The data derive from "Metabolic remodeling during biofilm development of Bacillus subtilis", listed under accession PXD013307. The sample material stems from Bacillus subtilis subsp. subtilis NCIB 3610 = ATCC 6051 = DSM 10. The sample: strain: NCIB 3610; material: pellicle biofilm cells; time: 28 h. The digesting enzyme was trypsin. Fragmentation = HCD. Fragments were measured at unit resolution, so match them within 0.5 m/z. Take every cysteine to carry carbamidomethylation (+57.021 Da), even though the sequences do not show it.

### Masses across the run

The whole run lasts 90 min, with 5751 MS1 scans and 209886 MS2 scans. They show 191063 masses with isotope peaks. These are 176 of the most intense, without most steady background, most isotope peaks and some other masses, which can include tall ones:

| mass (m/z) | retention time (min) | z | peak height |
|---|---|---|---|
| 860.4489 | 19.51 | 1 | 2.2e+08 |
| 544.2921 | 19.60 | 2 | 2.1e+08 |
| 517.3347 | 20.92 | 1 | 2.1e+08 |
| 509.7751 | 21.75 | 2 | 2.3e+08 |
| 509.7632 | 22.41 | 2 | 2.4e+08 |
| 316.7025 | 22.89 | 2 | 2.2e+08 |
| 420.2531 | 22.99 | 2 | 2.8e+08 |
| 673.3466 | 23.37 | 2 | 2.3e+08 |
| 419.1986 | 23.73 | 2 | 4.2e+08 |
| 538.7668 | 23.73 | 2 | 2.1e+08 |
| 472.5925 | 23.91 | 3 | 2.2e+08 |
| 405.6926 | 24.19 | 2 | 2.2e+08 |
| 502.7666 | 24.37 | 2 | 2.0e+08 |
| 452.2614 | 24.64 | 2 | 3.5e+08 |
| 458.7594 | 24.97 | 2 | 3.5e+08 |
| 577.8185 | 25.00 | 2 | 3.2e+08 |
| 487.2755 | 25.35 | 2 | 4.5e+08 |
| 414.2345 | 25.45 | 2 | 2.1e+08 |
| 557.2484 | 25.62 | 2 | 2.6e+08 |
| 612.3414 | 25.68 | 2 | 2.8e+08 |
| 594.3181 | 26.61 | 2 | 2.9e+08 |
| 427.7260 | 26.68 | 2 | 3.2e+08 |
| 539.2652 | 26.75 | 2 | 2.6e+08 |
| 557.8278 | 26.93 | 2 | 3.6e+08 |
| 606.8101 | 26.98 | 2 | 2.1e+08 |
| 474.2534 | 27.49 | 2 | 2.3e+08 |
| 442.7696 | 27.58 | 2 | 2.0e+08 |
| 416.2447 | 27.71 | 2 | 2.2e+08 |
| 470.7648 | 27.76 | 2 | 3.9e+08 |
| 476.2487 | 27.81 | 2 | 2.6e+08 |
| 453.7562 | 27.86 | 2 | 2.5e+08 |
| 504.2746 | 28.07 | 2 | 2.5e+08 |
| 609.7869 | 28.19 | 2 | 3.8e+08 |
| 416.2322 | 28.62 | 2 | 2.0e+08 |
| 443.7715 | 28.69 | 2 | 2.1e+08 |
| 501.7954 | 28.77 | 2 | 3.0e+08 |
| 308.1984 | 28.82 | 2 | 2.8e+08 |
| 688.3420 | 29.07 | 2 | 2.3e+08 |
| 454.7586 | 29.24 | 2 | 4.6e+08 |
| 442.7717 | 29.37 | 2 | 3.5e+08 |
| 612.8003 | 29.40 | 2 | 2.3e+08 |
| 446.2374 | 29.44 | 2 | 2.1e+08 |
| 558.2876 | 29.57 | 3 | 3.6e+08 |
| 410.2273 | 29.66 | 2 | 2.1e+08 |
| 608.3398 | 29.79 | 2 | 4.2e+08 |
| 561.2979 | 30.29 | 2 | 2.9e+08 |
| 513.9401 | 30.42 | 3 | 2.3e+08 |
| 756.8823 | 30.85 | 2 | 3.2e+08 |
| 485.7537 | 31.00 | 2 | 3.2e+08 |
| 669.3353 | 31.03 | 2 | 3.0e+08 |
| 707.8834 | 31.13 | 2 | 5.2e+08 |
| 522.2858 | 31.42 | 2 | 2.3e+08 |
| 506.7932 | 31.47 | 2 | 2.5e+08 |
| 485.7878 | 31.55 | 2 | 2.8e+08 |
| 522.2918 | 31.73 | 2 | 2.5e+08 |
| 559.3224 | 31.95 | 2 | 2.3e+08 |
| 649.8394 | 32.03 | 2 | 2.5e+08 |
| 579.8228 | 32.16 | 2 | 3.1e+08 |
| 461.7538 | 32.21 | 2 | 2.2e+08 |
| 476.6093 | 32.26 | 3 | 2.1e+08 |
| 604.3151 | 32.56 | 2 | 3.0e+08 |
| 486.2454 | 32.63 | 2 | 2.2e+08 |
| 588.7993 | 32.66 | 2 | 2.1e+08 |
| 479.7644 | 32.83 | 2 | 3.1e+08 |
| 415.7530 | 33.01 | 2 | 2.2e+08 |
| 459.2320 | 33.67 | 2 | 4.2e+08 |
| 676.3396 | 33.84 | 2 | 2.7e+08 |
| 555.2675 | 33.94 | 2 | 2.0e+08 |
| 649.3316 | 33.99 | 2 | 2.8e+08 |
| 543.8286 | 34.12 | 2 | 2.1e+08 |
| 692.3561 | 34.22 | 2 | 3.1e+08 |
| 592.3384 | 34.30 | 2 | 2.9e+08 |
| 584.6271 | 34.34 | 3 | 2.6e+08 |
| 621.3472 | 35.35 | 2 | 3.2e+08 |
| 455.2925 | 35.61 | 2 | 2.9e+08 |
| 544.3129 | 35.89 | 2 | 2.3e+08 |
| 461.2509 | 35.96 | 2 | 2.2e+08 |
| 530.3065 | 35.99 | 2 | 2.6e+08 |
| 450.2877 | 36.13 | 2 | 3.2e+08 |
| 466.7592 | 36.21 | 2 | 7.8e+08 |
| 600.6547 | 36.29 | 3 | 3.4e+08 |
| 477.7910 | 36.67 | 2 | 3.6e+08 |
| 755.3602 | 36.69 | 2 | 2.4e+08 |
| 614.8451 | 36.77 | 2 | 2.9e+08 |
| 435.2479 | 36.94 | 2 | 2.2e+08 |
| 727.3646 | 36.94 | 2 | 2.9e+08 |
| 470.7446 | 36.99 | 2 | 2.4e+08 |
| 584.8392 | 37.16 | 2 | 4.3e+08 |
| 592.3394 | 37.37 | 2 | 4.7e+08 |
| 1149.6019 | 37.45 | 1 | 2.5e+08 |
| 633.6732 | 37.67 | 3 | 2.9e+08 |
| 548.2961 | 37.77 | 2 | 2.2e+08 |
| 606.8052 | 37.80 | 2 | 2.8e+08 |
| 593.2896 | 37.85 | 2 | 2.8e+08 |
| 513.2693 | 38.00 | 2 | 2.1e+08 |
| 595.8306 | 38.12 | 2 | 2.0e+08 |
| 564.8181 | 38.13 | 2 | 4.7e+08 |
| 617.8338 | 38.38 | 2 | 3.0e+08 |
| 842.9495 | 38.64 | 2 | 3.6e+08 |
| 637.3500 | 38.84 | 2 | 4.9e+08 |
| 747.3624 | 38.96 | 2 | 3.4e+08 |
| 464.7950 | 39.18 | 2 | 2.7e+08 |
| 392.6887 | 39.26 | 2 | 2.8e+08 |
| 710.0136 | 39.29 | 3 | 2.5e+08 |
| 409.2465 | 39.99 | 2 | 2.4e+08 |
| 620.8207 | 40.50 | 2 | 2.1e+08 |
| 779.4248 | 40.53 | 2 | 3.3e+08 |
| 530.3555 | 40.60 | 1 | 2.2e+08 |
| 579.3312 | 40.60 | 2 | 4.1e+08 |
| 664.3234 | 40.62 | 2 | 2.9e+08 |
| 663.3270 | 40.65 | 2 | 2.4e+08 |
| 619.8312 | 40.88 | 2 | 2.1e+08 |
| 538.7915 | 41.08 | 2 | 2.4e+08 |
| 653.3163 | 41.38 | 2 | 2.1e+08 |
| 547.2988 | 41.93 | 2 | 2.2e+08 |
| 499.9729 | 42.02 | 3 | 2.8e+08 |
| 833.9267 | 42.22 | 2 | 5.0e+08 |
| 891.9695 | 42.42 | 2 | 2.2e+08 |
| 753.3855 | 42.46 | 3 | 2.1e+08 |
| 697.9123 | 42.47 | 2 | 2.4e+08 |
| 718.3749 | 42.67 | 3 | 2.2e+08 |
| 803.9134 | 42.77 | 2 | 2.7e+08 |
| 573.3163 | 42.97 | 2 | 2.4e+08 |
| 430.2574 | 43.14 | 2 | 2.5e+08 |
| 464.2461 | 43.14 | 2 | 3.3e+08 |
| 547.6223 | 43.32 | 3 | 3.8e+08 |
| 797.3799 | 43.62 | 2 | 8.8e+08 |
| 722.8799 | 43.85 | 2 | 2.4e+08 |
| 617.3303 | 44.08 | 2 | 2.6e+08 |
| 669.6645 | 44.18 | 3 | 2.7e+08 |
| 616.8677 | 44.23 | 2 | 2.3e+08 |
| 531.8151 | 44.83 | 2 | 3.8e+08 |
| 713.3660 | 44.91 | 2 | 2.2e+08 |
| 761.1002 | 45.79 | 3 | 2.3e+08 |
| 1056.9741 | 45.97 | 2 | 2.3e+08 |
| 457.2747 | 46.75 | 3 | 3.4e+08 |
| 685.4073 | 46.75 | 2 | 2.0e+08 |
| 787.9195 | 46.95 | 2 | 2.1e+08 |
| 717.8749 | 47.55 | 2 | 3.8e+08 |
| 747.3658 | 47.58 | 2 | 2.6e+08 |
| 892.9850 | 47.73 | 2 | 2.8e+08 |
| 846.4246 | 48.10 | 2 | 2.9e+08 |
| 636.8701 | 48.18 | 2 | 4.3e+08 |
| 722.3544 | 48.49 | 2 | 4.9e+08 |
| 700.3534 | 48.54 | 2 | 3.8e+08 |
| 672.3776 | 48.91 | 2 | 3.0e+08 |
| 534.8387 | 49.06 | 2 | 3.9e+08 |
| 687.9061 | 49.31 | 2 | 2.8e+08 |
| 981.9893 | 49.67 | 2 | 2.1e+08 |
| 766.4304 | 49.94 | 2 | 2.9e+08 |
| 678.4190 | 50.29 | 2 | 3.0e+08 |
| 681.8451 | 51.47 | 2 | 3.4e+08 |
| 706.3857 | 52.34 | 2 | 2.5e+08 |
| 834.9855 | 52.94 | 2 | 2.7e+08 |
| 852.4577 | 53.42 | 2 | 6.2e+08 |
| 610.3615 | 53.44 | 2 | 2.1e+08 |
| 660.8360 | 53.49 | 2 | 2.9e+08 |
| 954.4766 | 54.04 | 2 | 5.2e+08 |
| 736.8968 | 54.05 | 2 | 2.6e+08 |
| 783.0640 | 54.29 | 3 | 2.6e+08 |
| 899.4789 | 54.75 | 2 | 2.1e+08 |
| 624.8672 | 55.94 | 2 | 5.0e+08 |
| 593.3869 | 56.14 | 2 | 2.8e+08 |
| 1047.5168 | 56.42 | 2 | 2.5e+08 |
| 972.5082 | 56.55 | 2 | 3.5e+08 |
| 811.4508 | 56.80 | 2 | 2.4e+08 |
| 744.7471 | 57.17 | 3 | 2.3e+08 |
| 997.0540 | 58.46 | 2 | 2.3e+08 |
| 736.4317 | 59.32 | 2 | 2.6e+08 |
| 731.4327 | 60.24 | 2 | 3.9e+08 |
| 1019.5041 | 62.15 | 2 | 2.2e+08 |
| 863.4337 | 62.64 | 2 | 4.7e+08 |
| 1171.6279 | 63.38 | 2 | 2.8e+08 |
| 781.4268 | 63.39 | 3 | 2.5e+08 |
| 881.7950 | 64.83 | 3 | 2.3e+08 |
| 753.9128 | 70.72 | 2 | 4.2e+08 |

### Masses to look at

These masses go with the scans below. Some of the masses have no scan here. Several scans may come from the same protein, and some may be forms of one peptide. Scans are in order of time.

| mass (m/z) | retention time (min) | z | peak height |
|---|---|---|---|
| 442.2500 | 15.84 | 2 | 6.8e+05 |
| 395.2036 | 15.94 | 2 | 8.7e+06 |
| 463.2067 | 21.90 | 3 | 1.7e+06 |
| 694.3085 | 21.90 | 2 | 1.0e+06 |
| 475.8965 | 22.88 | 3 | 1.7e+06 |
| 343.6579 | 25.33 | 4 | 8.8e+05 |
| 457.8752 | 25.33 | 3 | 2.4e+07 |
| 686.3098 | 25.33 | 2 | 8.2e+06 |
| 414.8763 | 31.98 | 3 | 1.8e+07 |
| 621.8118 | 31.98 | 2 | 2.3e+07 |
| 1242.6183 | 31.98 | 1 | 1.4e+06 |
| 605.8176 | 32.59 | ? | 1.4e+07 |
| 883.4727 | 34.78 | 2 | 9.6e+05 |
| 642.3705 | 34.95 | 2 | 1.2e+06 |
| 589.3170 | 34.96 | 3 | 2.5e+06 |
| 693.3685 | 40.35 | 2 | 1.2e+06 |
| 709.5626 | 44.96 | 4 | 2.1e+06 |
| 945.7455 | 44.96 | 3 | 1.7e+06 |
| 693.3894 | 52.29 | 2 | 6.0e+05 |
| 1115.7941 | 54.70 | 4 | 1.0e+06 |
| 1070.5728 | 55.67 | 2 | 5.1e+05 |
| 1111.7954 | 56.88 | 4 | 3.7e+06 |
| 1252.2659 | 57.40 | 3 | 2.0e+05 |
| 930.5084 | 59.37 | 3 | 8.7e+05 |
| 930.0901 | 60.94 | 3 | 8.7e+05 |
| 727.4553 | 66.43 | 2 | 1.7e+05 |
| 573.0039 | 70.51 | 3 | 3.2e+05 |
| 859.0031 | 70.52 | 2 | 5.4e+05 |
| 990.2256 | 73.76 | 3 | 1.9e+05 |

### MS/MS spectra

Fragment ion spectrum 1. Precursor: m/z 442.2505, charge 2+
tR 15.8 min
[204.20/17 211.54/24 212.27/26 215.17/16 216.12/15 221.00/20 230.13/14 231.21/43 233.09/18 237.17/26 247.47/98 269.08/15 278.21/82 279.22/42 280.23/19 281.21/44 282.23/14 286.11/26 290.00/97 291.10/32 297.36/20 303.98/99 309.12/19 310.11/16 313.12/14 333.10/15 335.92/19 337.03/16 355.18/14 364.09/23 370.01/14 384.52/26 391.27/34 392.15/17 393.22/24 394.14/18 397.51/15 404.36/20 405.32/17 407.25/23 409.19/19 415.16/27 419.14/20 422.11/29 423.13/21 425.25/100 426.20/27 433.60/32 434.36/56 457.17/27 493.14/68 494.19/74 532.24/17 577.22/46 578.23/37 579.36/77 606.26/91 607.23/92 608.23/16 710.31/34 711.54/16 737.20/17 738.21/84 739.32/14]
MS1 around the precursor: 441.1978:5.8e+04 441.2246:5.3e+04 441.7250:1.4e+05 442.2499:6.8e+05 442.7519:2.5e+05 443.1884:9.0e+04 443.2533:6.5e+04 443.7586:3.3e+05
Best candidate: RQHAIMK
Confidence in the match: 45%
Protein: Asparagine--tRNA ligase (asnS, P39772), if the peptide is right
Fragment annotation: y2 at 278.21, y3 at 391.27, y6(2+) at 364.09, b3 at 422.11, b4 at 493.14, b5 at 606.26

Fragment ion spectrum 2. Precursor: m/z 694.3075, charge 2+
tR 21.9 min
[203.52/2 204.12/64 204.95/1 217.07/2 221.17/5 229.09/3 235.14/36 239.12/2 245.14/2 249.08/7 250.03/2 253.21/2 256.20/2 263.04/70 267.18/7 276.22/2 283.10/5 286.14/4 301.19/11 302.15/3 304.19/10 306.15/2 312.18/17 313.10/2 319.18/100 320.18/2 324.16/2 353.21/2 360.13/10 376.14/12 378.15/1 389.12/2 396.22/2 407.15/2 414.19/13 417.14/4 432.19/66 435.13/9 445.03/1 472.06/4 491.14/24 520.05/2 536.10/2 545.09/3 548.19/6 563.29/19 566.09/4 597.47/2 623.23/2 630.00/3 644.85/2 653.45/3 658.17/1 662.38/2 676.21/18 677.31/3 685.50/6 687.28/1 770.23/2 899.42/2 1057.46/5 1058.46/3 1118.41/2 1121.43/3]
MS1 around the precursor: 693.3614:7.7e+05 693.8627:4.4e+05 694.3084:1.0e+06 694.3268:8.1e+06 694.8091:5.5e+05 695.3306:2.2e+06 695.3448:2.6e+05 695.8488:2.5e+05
Best candidate: EHGTEFLM[Oxidation]DHR
Confidence in the match: 90%
Protein: Asparagine--tRNA ligase (asnS, P39772)
Fragment annotation: y2 at 312.18, y9 at 1121.43, y10(2+) at 630.00, b2 at 267.18, b3 at 324.16, b2-H2O at 249.08, b4-H2O at 407.15, b5-H2O at 536.10, parent-H2O(2+) at 685.50

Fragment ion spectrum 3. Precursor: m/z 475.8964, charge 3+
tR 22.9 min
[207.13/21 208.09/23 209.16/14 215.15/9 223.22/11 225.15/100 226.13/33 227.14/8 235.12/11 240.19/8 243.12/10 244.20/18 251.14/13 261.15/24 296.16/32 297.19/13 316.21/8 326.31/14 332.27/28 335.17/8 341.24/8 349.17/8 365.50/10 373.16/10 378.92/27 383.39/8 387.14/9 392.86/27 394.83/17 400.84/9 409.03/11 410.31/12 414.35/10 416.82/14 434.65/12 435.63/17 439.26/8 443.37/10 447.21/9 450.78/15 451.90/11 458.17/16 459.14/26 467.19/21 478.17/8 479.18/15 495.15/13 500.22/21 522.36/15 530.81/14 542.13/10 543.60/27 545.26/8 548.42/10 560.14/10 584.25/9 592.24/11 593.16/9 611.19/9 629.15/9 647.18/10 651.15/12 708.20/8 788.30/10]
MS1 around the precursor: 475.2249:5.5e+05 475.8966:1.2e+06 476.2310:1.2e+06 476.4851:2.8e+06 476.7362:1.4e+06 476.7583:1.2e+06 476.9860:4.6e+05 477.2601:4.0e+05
Best candidate: none found

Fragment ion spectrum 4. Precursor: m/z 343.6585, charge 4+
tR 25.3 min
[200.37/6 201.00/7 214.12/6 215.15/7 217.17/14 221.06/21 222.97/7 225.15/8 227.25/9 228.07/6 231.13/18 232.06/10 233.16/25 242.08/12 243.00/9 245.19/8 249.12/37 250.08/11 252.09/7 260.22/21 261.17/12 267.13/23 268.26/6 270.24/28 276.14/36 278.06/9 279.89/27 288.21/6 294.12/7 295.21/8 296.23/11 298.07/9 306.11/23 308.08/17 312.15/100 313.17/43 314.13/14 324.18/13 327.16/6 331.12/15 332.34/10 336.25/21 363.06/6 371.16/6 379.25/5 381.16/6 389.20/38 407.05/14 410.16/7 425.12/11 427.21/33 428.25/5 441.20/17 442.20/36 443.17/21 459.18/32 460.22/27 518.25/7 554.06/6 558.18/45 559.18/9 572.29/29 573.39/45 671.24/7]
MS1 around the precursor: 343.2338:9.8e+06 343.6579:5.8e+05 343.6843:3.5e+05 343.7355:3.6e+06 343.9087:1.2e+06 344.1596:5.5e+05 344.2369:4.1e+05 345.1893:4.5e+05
Compared with scan 2, this peptide measures about 16.00 Da lighter. Shared peaks include that scan's b2, b3 and y2.
Best candidate: EHGTEFLMDHR
Confidence in the match: 99%
Protein: Asparagine--tRNA ligase (asnS, P39772)
Fragment annotation: y2 at 312.15, y3 at 427.21, y4 at 558.18, y5 at 671.24, y5(2+) at 336.25, b2 at 267.13, b3 at 324.18, b4 at 425.12, b5 at 554.06, y2-H2O at 294.12, y2-NH3 at 295.21, b2-H2O at 249.12, b3-H2O at 306.11, a3 at 296.23, y3 M+1 at 428.25, y4 M+1 at 559.18

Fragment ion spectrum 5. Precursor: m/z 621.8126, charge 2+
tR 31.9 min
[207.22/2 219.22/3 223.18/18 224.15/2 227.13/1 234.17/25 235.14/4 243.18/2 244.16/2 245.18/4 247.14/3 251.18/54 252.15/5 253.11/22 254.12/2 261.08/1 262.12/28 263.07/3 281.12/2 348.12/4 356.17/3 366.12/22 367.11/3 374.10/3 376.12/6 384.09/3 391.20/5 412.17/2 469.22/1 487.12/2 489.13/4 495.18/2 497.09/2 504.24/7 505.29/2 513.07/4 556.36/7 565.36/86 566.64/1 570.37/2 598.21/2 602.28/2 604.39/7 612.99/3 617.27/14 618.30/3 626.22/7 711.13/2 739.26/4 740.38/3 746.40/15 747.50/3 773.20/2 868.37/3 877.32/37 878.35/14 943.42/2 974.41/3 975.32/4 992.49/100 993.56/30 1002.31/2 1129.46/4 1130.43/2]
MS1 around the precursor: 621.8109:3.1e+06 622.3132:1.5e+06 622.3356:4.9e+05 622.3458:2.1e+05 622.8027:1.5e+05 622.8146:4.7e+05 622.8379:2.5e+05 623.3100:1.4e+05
Best candidate: IHDMELLESR
Confidence in the match: 99%
Protein: Asparagine--tRNA ligase (asnS, P39772)
Fragment annotation: y2 at 262.12, y3 at 391.20, y4 at 504.24, y5 at 617.27, y6 at 746.40, y7 at 877.32, y8 at 992.49, y9 at 1129.46, y9(2+) at 565.36, b2 at 251.18, b3 at 366.12, b5 at 626.22, b6 at 739.26, y2-H2O at 244.16, y2-NH3 at 245.18, y3-NH3 at 374.10, y4-NH3 at 487.12, y8-H2O at 974.41, y8-NH3 at 975.32, b2-NH3 at 234.17, b3-H2O at 348.12, a2 at 223.18, a5 at 598.21, b3 M+1 at 367.11, y4 M+1 at 505.29, y5 M+1 at 618.30, y6 M+1 at 747.50, y7 M+1 at 878.35, y8 M+1 at 993.56, y9 M+1 at 1130.43

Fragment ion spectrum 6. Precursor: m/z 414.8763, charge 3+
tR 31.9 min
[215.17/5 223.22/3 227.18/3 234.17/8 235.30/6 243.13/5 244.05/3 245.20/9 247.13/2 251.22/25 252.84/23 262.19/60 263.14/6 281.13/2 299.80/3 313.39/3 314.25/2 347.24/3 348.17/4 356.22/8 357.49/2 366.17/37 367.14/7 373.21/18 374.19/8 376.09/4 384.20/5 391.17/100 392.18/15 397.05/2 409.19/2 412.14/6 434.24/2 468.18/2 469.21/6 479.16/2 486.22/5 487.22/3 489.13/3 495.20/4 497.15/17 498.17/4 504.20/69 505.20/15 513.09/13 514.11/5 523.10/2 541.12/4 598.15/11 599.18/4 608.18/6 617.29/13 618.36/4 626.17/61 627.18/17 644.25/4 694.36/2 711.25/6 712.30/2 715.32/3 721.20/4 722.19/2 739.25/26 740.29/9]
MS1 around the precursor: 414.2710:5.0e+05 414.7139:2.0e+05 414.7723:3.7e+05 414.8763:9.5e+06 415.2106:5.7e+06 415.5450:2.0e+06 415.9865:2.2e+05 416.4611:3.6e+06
The same neutral mass as scan 5, in a different charge state and at about the same time. The peaks in common include scan 5's b2, b3, b5, b6, y2, y3, y4 and y5.
Best candidate: IHDMELLESR
Confidence in the match: 99%
Protein: Asparagine--tRNA ligase (asnS, P39772)
Fragment annotation: y2 at 262.19, y3 at 391.17, y4 at 504.20, y4(2+) at 252.84, y5 at 617.29, b2 at 251.22, b3 at 366.17, b4 at 497.15, b5 at 626.17, b6 at 739.25, y3-H2O at 373.21, y4-H2O at 486.22, b5-H2O at 608.18, b3 M+1 at 367.14, y3 M+1 at 392.18, b4 M+1 at 498.17, y4 M+1 at 505.20, y5 M+1 at 618.36, b5 M+1 at 627.18, b6 M+1 at 740.29

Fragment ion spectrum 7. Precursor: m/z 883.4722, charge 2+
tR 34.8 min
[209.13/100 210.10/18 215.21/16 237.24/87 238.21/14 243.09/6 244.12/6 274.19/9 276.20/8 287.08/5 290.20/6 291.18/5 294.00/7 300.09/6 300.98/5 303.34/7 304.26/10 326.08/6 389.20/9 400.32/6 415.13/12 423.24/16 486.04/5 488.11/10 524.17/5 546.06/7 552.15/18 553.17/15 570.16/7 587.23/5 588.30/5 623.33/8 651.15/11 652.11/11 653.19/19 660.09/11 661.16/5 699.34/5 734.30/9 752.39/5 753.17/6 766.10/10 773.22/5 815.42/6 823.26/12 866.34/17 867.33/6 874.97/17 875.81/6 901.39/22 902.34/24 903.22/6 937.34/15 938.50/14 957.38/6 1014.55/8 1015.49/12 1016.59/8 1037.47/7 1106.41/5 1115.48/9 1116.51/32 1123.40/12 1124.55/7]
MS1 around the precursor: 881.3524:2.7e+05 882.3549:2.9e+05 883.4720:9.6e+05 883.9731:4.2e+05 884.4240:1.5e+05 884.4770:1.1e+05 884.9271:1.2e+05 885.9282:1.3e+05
Best candidate: HVGEEVTIGAWVANKR
Confidence in the match: 99%
Protein: Asparagine--tRNA ligase (asnS, P39772)
Fragment annotation: y4 at 488.11, y5 at 587.23, y6 at 773.22, y8 at 901.39, y9 at 1014.55, y10 at 1115.48, b2 at 237.24, b3 at 294.00, b4 at 423.24, b5 at 552.15, b6 at 651.15, b7 at 752.39, y5-NH3 at 570.16, b3-H2O at 276.20, b7-H2O at 734.30, a2 at 209.13, a5 at 524.17, a6 at 623.33

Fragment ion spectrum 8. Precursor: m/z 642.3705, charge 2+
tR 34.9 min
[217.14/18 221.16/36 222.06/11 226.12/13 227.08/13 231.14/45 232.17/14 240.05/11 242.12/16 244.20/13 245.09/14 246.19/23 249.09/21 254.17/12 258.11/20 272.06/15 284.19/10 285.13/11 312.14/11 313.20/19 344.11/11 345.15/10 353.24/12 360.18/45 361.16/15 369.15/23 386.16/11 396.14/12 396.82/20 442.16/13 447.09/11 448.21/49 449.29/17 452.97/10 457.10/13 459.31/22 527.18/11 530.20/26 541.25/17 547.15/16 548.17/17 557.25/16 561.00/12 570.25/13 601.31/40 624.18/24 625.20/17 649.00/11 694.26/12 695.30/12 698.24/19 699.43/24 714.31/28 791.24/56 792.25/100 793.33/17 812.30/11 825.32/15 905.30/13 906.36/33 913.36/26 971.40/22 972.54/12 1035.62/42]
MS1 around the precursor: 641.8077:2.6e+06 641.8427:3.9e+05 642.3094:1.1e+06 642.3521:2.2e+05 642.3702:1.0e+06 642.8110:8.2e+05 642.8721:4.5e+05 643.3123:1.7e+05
Best candidate: ALQEQLAAVNVK
Confidence in the match: 99%
Protein: Probable metallo-hydrolase YqjP (yqjP, P54553)
Fragment annotation: y2 at 246.19, y3 at 360.18, y4 at 459.31, y5 at 530.20, y6 at 601.31, y7 at 714.31, y9 at 971.40, b3 at 313.20, b4 at 442.16, b5 at 570.25, b8 at 825.32, b9-H2O at 906.36, a3 at 285.13, y3 M+1 at 361.16, y9 M+1 at 972.54

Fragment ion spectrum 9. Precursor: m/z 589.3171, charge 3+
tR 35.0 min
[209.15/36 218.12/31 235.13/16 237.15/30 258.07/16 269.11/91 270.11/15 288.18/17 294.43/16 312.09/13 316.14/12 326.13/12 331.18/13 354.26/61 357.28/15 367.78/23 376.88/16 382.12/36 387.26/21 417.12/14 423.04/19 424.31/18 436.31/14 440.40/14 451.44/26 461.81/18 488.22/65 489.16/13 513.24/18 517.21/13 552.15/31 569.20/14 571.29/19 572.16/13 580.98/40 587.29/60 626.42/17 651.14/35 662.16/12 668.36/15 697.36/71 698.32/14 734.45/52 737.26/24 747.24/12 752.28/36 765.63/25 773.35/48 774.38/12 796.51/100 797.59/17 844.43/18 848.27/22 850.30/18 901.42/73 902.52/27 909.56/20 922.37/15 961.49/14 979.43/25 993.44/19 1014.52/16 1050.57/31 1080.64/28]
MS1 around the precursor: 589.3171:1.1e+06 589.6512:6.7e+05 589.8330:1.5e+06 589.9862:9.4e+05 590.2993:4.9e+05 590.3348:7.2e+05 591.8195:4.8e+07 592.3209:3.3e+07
Same neutral mass as scan 7, at another charge and at about the same time. The peaks in common include that scan's b5, b6, b7, y4, y5, y6, y8 and y9.
Best candidate: HVGEEVTIGAWVANKR
Confidence in the match: 99%
Protein: Asparagine--tRNA ligase (asnS, P39772)
Fragment annotation: y3 at 417.12, y4 at 488.22, y5 at 587.29, y6 at 773.35, y6(2+) at 387.26, y7 at 844.43, y8 at 901.42, y8(2+) at 451.44, y9 at 1014.52, y14(2+) at 765.63, b2 at 237.15, b4 at 423.04, b5 at 552.15, b6 at 651.14, b6(2+) at 326.13, b7 at 752.28, b7(2+) at 376.88, b9 at 922.37, b9(2+) at 461.81, b10 at 993.44, b15(2+) at 796.51, b8-H2O(2+) at 424.31, a2 or y3(2+) at 209.15, y4 M+1 at 489.16, y6 M+1 at 774.38, y8 M+1 at 902.52

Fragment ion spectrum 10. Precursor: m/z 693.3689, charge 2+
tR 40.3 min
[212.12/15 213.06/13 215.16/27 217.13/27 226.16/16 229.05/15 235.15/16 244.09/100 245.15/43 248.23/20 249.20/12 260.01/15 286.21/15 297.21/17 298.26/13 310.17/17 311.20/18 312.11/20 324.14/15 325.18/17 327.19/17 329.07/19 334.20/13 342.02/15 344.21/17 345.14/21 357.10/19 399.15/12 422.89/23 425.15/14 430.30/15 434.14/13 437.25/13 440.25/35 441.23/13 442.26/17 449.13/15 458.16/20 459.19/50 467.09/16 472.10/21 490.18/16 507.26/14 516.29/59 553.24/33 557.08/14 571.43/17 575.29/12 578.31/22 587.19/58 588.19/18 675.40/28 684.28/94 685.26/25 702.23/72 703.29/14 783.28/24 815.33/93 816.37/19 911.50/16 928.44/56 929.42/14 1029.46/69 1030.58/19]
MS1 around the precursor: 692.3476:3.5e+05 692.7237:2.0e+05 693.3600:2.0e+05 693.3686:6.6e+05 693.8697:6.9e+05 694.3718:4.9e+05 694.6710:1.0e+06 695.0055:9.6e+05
Best candidate: GDALTLIDAGPNTK
Confidence in the match: 99%
Protein: Probable metallo-hydrolase YqjP (yqjP, P54553)
Fragment annotation: y2 at 248.23, y4 at 459.19, y5 at 516.29, y6 at 587.19, y7 at 702.23, y8 at 815.33, y9 at 928.44, y10 at 1029.46, b3 at 244.09, b4 at 357.10, b5 at 458.16, y3-NH3 at 345.14, b6-H2O at 553.24, a4 at 329.07, y6 M+1 at 588.19, y7 M+1 at 703.29, y8 M+1 at 816.37, y9 M+1 at 929.42, y10 M+1 at 1030.58

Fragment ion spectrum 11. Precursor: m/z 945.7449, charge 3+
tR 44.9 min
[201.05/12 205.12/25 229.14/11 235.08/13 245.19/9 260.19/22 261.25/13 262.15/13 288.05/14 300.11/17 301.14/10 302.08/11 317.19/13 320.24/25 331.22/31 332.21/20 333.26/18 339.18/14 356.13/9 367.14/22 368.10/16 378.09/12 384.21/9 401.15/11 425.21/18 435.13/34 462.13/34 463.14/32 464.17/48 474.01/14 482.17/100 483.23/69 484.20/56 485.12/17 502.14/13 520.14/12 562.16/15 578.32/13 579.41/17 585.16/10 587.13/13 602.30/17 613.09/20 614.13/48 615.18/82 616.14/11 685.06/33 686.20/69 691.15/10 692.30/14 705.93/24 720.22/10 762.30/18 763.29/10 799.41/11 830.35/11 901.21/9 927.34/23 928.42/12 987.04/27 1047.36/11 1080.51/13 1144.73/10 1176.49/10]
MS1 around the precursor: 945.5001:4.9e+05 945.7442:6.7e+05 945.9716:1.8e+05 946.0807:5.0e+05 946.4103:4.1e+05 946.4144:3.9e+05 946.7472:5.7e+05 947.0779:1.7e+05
Best candidate: GFDDIEWGDDFGAPHETAIAEHYDK
Confidence in the match: 99%
Protein: Asparagine--tRNA ligase (asnS, P39772)
Fragment annotation: y2 at 262.15, y3 at 425.21, y4 at 562.16, y6 at 762.30, y10 at 1176.49, y12(2+) at 705.93, y16(2+) at 901.21, y18(2+) at 987.04, y20(2+) at 1144.73, b2 at 205.12, b3 at 320.24, b4 at 435.13, b15(2+) at 830.35, b3-H2O at 302.08, y6 M+1 at 763.29

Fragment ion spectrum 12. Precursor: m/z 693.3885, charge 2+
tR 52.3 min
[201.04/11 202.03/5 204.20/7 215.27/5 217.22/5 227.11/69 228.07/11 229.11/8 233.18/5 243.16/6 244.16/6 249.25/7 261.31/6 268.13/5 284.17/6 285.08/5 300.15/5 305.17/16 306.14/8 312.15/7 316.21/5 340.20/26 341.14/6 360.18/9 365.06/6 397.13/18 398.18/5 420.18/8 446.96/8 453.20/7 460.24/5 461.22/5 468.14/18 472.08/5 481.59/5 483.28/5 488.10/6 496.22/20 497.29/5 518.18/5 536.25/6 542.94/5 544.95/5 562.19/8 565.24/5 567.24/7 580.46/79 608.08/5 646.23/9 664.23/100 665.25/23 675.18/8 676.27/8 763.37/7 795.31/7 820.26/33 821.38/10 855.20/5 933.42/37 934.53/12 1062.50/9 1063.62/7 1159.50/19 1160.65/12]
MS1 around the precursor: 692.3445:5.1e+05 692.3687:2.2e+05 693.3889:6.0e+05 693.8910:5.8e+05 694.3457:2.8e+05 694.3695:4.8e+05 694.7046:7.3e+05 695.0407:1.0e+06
Best candidate: LLPELGVPFDTGK
Confidence in the match: 99%
Protein: Probable metallo-hydrolase YqjP (yqjP, P54553)
Fragment annotation: y2 at 204.20, y3 at 305.17, y4 at 420.18, y5 at 567.24, y6 at 664.23, y7 at 763.37, y8 at 820.26, y9 at 933.42, y10 at 1062.50, y11 at 1159.50, y11(2+) at 580.46, b2 at 227.11, b4 at 453.20, y6-H2O at 646.23, y6 M+1 at 665.25, y8 M+1 at 821.38, y9 M+1 at 934.53, y11 M+1 at 1160.65

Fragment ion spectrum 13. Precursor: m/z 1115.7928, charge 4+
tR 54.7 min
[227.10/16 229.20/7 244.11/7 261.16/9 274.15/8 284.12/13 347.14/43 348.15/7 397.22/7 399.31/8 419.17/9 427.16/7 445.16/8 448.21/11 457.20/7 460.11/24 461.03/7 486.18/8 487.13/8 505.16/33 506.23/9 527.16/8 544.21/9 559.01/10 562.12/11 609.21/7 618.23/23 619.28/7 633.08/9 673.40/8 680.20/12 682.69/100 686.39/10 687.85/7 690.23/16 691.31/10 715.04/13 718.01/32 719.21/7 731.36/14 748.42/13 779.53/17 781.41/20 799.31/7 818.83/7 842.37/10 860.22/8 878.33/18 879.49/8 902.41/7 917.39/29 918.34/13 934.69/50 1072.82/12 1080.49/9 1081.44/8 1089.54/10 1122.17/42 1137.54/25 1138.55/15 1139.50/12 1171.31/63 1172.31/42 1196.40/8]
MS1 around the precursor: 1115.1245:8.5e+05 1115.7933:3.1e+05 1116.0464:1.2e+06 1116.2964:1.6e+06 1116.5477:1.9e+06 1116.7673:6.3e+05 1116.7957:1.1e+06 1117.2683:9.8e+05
Best candidate: YPTSLKPFYM[Oxidation]QPASDREDVVLCADLIAPEGYGEIIGGSER
Confidence in the match: 99%
Protein: Asparagine--tRNA ligase (asnS, P39772)
Fragment annotation: y4 at 448.21, y5 at 505.16, y6 at 618.23, y7 at 731.36, y9 at 917.39, y10 at 1080.49, y11 at 1137.54, y13(2+) at 682.69, y14(2+) at 718.01, y30(3+) at 1072.82, b2 at 261.16, b5 at 562.12, b6 at 690.23, b20(2+) at 1171.31, y8-H2O at 842.37, b5-H2O at 544.21, y5 M+1 at 506.23, y6 M+1 at 619.28, b6 M+1 at 691.31, y9 M+1 at 918.34, y11 M+1 at 1138.55

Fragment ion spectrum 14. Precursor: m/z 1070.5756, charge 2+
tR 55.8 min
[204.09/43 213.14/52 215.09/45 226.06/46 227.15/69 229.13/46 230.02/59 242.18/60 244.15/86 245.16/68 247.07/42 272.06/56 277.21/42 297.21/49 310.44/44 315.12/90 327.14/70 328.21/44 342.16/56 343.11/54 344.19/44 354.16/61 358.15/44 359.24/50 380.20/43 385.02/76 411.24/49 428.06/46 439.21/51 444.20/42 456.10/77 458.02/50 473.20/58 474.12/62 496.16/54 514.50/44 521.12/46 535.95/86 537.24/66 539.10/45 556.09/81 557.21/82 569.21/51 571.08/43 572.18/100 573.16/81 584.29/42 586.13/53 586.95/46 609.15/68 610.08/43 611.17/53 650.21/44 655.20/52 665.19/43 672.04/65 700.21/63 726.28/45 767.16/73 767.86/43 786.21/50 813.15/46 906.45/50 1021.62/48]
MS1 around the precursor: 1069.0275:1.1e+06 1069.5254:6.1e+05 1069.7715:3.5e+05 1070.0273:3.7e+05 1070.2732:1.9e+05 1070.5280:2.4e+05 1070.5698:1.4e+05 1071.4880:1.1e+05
Best candidate: MLGGDLLLANSSSNPILEAPK
Confidence in the match: 99%
Protein: Probable metallo-hydrolase YqjP (yqjP, P54553)
Fragment annotation: y2 at 244.15, y3 at 315.12, y4 at 444.20, y5 at 557.21, b4 at 359.24, b5 at 474.12, b7 at 700.21, b6-H2O at 569.21

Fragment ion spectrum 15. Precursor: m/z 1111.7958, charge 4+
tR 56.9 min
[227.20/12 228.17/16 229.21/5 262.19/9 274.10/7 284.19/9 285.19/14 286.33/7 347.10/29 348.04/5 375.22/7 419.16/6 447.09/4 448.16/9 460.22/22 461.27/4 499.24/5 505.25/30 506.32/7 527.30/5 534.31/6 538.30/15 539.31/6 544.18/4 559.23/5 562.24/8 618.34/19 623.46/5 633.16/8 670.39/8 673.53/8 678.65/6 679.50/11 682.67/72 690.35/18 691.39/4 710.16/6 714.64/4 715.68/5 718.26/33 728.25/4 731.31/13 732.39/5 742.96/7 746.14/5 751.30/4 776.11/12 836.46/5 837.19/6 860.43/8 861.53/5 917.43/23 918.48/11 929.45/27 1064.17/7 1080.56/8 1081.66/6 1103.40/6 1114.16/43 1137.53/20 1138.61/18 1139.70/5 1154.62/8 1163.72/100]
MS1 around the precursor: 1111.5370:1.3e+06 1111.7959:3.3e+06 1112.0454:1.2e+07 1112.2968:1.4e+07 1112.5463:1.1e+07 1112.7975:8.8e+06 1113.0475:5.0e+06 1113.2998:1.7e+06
Relative to scan 13, this peptide measures about 15.99 Da lighter. The peaks in common include that scan's b6, y4, y5, y6, y7, y9, y11 and y13(2+).
Best candidate: YPTSLKPFYMQPASDREDVVLCADLIAPEGYGEIIGGSER
Confidence in the match: 90%
Protein: Asparagine--tRNA ligase (asnS, P39772)
Fragment annotation: y4 at 448.16, y5 at 505.25, y6 at 618.34, y7 at 731.31, y8 at 860.43, y9 at 917.43, y11 at 1137.53, y13(2+) at 682.67, b5 at 562.24, b6 at 690.35, b5-H2O at 544.18, a5 at 534.31, y14(2+) or b12-H2O(2+) at 718.26, y10 or b9-NH3 at 1080.56, y5 M+1 at 506.32, b6 M+1 at 691.39, y7 M+1 at 732.39, y8 M+1 at 861.53, y9 M+1 at 918.48, y11 M+1 at 1138.61

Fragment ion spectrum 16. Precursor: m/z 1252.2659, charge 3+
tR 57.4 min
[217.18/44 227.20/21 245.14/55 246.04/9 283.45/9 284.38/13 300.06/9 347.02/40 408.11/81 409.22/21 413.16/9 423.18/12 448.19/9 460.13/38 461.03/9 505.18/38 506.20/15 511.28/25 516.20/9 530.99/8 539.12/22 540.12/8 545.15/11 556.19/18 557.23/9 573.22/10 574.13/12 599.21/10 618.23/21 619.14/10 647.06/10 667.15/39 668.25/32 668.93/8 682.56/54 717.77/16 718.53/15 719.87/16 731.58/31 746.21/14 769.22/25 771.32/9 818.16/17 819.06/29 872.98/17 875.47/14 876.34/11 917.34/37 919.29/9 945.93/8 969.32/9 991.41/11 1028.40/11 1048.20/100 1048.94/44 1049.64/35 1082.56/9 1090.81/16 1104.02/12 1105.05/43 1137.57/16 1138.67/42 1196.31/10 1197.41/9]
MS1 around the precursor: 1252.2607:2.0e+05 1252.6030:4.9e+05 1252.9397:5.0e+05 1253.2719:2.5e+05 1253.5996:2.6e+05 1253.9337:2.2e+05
Relative to scan 15, the neutral mass is about 689.38 Da lighter. The peaks in common include that scan's y4, y5, y6, y9 and y11.
Best candidate: PFYMQPASDREDVVLCADLIAPEGYGEIIGGSER
Confidence in the match: 90%
Protein: Asparagine--tRNA ligase (asnS, P39772)
Fragment annotation: y4 at 448.19, y5 at 505.18, y6 at 618.23, y9 at 917.34, y11 at 1137.57, y14(2+) at 717.77, b2 at 245.14, b3 at 408.11, b4 at 539.12, b5 at 667.15, b18(2+) at 1048.20, b6-H2O at 746.21, a2 at 217.18, b3 M+1 at 409.22, y5 M+1 at 506.20, b4 M+1 at 540.12, y6 M+1 at 619.14

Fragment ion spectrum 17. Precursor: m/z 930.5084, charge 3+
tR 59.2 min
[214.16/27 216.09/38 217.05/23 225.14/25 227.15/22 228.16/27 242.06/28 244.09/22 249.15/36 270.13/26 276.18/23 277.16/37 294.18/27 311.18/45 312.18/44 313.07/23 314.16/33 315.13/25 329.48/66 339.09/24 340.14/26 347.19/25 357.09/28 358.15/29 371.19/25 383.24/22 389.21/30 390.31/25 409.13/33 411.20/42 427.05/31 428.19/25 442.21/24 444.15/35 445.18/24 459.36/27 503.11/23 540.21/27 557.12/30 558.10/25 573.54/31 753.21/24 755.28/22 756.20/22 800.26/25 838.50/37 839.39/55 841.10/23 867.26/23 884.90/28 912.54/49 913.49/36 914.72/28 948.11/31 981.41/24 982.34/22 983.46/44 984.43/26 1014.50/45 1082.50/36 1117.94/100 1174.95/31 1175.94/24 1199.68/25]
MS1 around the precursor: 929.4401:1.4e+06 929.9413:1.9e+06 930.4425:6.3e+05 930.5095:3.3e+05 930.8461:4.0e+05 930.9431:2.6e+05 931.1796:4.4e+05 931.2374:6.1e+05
Best candidate: LSQLDPTIVFPGHGEPITSVQALIEK
Confidence in the match: 90%
Protein: Probable metallo-hydrolase YqjP (yqjP, P54553)
Fragment annotation: y2 at 276.18, y3 at 389.21, y5 at 573.54, y16(2+) at 838.50, y22(2+) at 1174.95, b3 at 329.48, b4 at 442.21, b7 at 755.28, y3-H2O at 371.19, b3-H2O at 311.18

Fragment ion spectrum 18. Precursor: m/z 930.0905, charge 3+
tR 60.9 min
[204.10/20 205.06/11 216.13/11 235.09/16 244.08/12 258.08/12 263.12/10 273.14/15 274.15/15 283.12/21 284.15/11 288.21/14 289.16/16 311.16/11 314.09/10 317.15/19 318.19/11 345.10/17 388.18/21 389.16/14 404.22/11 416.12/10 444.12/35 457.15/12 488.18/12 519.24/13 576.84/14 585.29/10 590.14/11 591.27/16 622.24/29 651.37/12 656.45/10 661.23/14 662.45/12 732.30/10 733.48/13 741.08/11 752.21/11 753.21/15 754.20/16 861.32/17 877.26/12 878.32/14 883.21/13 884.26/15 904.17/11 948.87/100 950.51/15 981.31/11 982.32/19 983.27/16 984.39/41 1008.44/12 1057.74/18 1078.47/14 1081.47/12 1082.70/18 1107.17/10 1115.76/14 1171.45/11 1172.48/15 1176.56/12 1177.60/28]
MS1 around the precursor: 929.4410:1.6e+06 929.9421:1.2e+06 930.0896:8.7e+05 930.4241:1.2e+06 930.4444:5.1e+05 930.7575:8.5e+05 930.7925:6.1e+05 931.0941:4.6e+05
Best candidate: YFDEDAYLSQSGQLYM[Oxidation]EAAAMALGK
Confidence in the match: 99%
Protein: Asparagine--tRNA ligase (asnS, P39772)
Fragment annotation: y2 at 204.10, y3 at 317.15, y4 at 388.18, y5 at 519.24, y6 at 590.14, y7 at 661.23, y8 at 732.30, y9 at 861.32, y10 at 1008.44, y11 at 1171.45, b2 at 311.16, b6 at 741.08, b7 at 904.17, a2 at 283.12

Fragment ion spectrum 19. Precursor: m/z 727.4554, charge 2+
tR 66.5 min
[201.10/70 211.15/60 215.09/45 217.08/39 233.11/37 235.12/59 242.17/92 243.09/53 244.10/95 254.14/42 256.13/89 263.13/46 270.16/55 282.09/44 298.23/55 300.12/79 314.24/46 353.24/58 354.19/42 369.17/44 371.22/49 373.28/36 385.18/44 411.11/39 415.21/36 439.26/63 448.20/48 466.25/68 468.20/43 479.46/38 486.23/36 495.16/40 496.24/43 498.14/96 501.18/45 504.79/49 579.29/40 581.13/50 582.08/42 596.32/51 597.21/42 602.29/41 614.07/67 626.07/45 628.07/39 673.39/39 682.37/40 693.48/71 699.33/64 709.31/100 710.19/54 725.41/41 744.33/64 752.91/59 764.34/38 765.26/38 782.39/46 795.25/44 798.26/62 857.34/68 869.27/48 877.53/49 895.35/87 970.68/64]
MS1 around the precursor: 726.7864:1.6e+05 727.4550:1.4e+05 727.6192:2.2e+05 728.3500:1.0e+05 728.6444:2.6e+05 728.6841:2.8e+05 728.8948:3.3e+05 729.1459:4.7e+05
Best candidate: no confident match

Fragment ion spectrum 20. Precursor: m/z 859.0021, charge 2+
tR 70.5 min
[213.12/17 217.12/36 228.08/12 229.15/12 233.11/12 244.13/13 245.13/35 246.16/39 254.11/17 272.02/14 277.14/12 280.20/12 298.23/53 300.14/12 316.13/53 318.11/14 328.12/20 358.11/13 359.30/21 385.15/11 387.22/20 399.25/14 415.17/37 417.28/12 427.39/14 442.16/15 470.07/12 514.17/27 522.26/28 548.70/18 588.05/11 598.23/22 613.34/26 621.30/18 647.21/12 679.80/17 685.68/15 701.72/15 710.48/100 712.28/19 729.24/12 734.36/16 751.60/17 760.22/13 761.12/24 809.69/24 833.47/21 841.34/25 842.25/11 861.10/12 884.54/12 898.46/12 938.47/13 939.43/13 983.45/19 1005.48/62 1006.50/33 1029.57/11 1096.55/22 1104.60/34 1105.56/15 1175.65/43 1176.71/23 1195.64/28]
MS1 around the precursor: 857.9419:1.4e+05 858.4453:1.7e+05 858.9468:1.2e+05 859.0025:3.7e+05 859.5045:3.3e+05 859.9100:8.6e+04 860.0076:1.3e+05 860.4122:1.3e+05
Best candidate: VPTPFAVGDVIVYLVK
Confidence in the match: 99%
Protein: Probable metallo-hydrolase YqjP (yqjP, P54553)
Fragment annotation: y2 at 246.16, y3 at 359.30, y4 at 522.26, y5 at 621.30, y6 at 734.36, y7 at 833.47, y9 at 1005.48, y10 at 1104.60, y11 at 1175.65, y13(2+) at 710.48, y14(2+) at 761.12, b3 at 298.23, b6 at 613.34, b7 at 712.28, b9 at 884.54, b10 at 983.45, b11 at 1096.55, b12 at 1195.64, y2-H2O at 228.08, y2-NH3 at 229.15, b3-H2O at 280.20, a5 at 514.17, y9 M+1 at 1006.50, y10 M+1 at 1105.56, y11 M+1 at 1176.71

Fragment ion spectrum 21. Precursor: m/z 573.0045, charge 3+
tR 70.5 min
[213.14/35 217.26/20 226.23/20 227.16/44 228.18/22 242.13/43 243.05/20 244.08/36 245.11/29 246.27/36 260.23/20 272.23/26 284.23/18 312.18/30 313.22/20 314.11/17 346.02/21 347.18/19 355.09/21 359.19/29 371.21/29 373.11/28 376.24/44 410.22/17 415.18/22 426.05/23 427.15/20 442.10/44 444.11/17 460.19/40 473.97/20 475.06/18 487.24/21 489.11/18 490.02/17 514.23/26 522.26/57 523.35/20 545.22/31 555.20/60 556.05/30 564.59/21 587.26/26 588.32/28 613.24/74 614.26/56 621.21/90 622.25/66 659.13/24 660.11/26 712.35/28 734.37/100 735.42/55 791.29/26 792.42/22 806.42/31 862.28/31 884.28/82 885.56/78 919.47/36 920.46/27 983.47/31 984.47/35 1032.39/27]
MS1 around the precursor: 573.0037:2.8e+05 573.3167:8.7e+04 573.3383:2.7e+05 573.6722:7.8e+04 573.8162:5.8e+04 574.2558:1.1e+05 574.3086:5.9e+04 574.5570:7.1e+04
Same neutral mass as scan 20, at another charge and at about the same time. The peaks in common include that scan's b7, b9, b10, y2, y3, y4, y5 and y6.
Best candidate: VPTPFAVGDVIVYLVK
Confidence in the match: 99%
Protein: Probable metallo-hydrolase YqjP (yqjP, P54553)
Fragment annotation: y2 at 246.27, y3 at 359.19, y4 at 522.26, y5 at 621.21, y6 at 734.37, y11(2+) at 588.32, b6 at 613.24, b7 at 712.35, b9 at 884.28, b10 at 983.47, b8-H2O(2+) at 376.24, a5 at 514.23, y4 M+1 at 523.35, y6 M+1 at 735.42

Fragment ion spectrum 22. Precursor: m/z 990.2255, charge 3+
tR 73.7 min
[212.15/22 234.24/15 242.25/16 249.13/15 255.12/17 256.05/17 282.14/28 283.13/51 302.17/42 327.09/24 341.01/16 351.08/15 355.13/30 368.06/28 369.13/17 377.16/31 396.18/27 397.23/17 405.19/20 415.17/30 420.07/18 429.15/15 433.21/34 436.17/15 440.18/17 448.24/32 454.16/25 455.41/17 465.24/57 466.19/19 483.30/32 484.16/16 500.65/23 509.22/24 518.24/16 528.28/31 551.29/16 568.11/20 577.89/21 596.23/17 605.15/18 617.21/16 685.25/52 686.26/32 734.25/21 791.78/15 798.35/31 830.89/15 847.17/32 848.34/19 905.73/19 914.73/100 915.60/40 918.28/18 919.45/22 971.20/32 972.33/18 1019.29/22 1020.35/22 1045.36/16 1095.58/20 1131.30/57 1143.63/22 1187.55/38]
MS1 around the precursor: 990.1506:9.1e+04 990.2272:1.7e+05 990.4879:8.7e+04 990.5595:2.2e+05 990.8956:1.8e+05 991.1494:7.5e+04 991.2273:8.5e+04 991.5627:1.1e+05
Best candidate: SIGGPAILATFIPSAVVYYHLLPNDIVK
Confidence in the match: 90%
Protein: Citrate/malate transporter CimH (cimH, A0AAX3RRN6)
Fragment annotation: y6 at 685.25, y7 at 798.35, y15(3+) at 577.89, y16(2+) at 914.73, y17(2+) at 971.20, y21(2+) at 1187.55, b6 at 483.30, b7 at 596.23, b6-H2O at 465.24, b6-H2O M+1 at 466.19

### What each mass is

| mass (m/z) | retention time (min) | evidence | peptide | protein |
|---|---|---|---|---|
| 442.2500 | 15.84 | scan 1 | RQHAIMK (only a guess) | asnS, if the peptide is right |
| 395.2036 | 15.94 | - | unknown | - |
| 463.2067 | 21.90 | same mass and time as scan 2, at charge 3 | EHGTEFLM[Oxidation]DHR | asnS |
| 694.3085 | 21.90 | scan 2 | EHGTEFLM[Oxidation]DHR | asnS |
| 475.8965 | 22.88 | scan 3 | unknown | - |
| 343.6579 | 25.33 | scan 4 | EHGTEFLMDHR | asnS |
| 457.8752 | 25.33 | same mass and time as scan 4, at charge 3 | EHGTEFLMDHR | asnS |
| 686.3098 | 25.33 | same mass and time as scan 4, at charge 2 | EHGTEFLMDHR | asnS |
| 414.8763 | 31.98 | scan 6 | IHDMELLESR | asnS |
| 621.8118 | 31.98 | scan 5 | IHDMELLESR | asnS |
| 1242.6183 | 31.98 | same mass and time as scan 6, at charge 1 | IHDMELLESR | asnS |
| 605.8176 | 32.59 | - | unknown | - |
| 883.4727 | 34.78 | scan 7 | HVGEEVTIGAWVANKR | asnS |
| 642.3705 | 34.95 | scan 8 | ALQEQLAAVNVK | yqjP |
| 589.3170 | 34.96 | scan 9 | HVGEEVTIGAWVANKR | asnS |
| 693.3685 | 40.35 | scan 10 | GDALTLIDAGPNTK | yqjP |
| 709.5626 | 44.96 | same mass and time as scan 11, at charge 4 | GFDDIEWGDDFGAPHETAIAEHYDK | asnS |
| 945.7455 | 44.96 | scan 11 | GFDDIEWGDDFGAPHETAIAEHYDK | asnS |
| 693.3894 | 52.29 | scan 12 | LLPELGVPFDTGK | yqjP |
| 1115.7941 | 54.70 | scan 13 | YPTSLKPFYM[Oxidation]QPASDREDVVLCADLIAPEGYGEIIGGSER | asnS |
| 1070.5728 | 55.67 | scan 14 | MLGGDLLLANSSSNPILEAPK | yqjP |
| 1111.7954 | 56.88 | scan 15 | YPTSLKPFYMQPASDREDVVLCADLIAPEGYGEIIGGSER | asnS |
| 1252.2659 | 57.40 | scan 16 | PFYMQPASDREDVVLCADLIAPEGYGEIIGGSER | asnS |
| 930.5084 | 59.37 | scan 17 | LSQLDPTIVFPGHGEPITSVQALIEK | yqjP |
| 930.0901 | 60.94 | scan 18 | YFDEDAYLSQSGQLYM[Oxidation]EAAAMALGK | asnS |
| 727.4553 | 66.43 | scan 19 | unknown | - |
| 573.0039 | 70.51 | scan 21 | VPTPFAVGDVIVYLVK | yqjP |
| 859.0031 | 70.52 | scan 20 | VPTPFAVGDVIVYLVK | yqjP |
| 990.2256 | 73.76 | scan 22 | SIGGPAILATFIPSAVVYYHLLPNDIVK | cimH |

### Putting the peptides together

- Scans 2, 4, 5, 6, 7, 9, 11, 13, 15, 16 and 18: 7 peptides of Asparagine--tRNA ligase (asnS, P39772). These scans cover residues 11-26, 107-117, 173-197, 290-314 and 321-370 of its 430 residues. Scan 1 may belong here too.
- Scans 8, 10, 12, 14, 17, 20 and 21: 6 peptides of Probable metallo-hydrolase YqjP (yqjP, P54553). These scans cover residues 11-40, 45-56, 112-124, 180-200 and 219-244 of its 319 residues.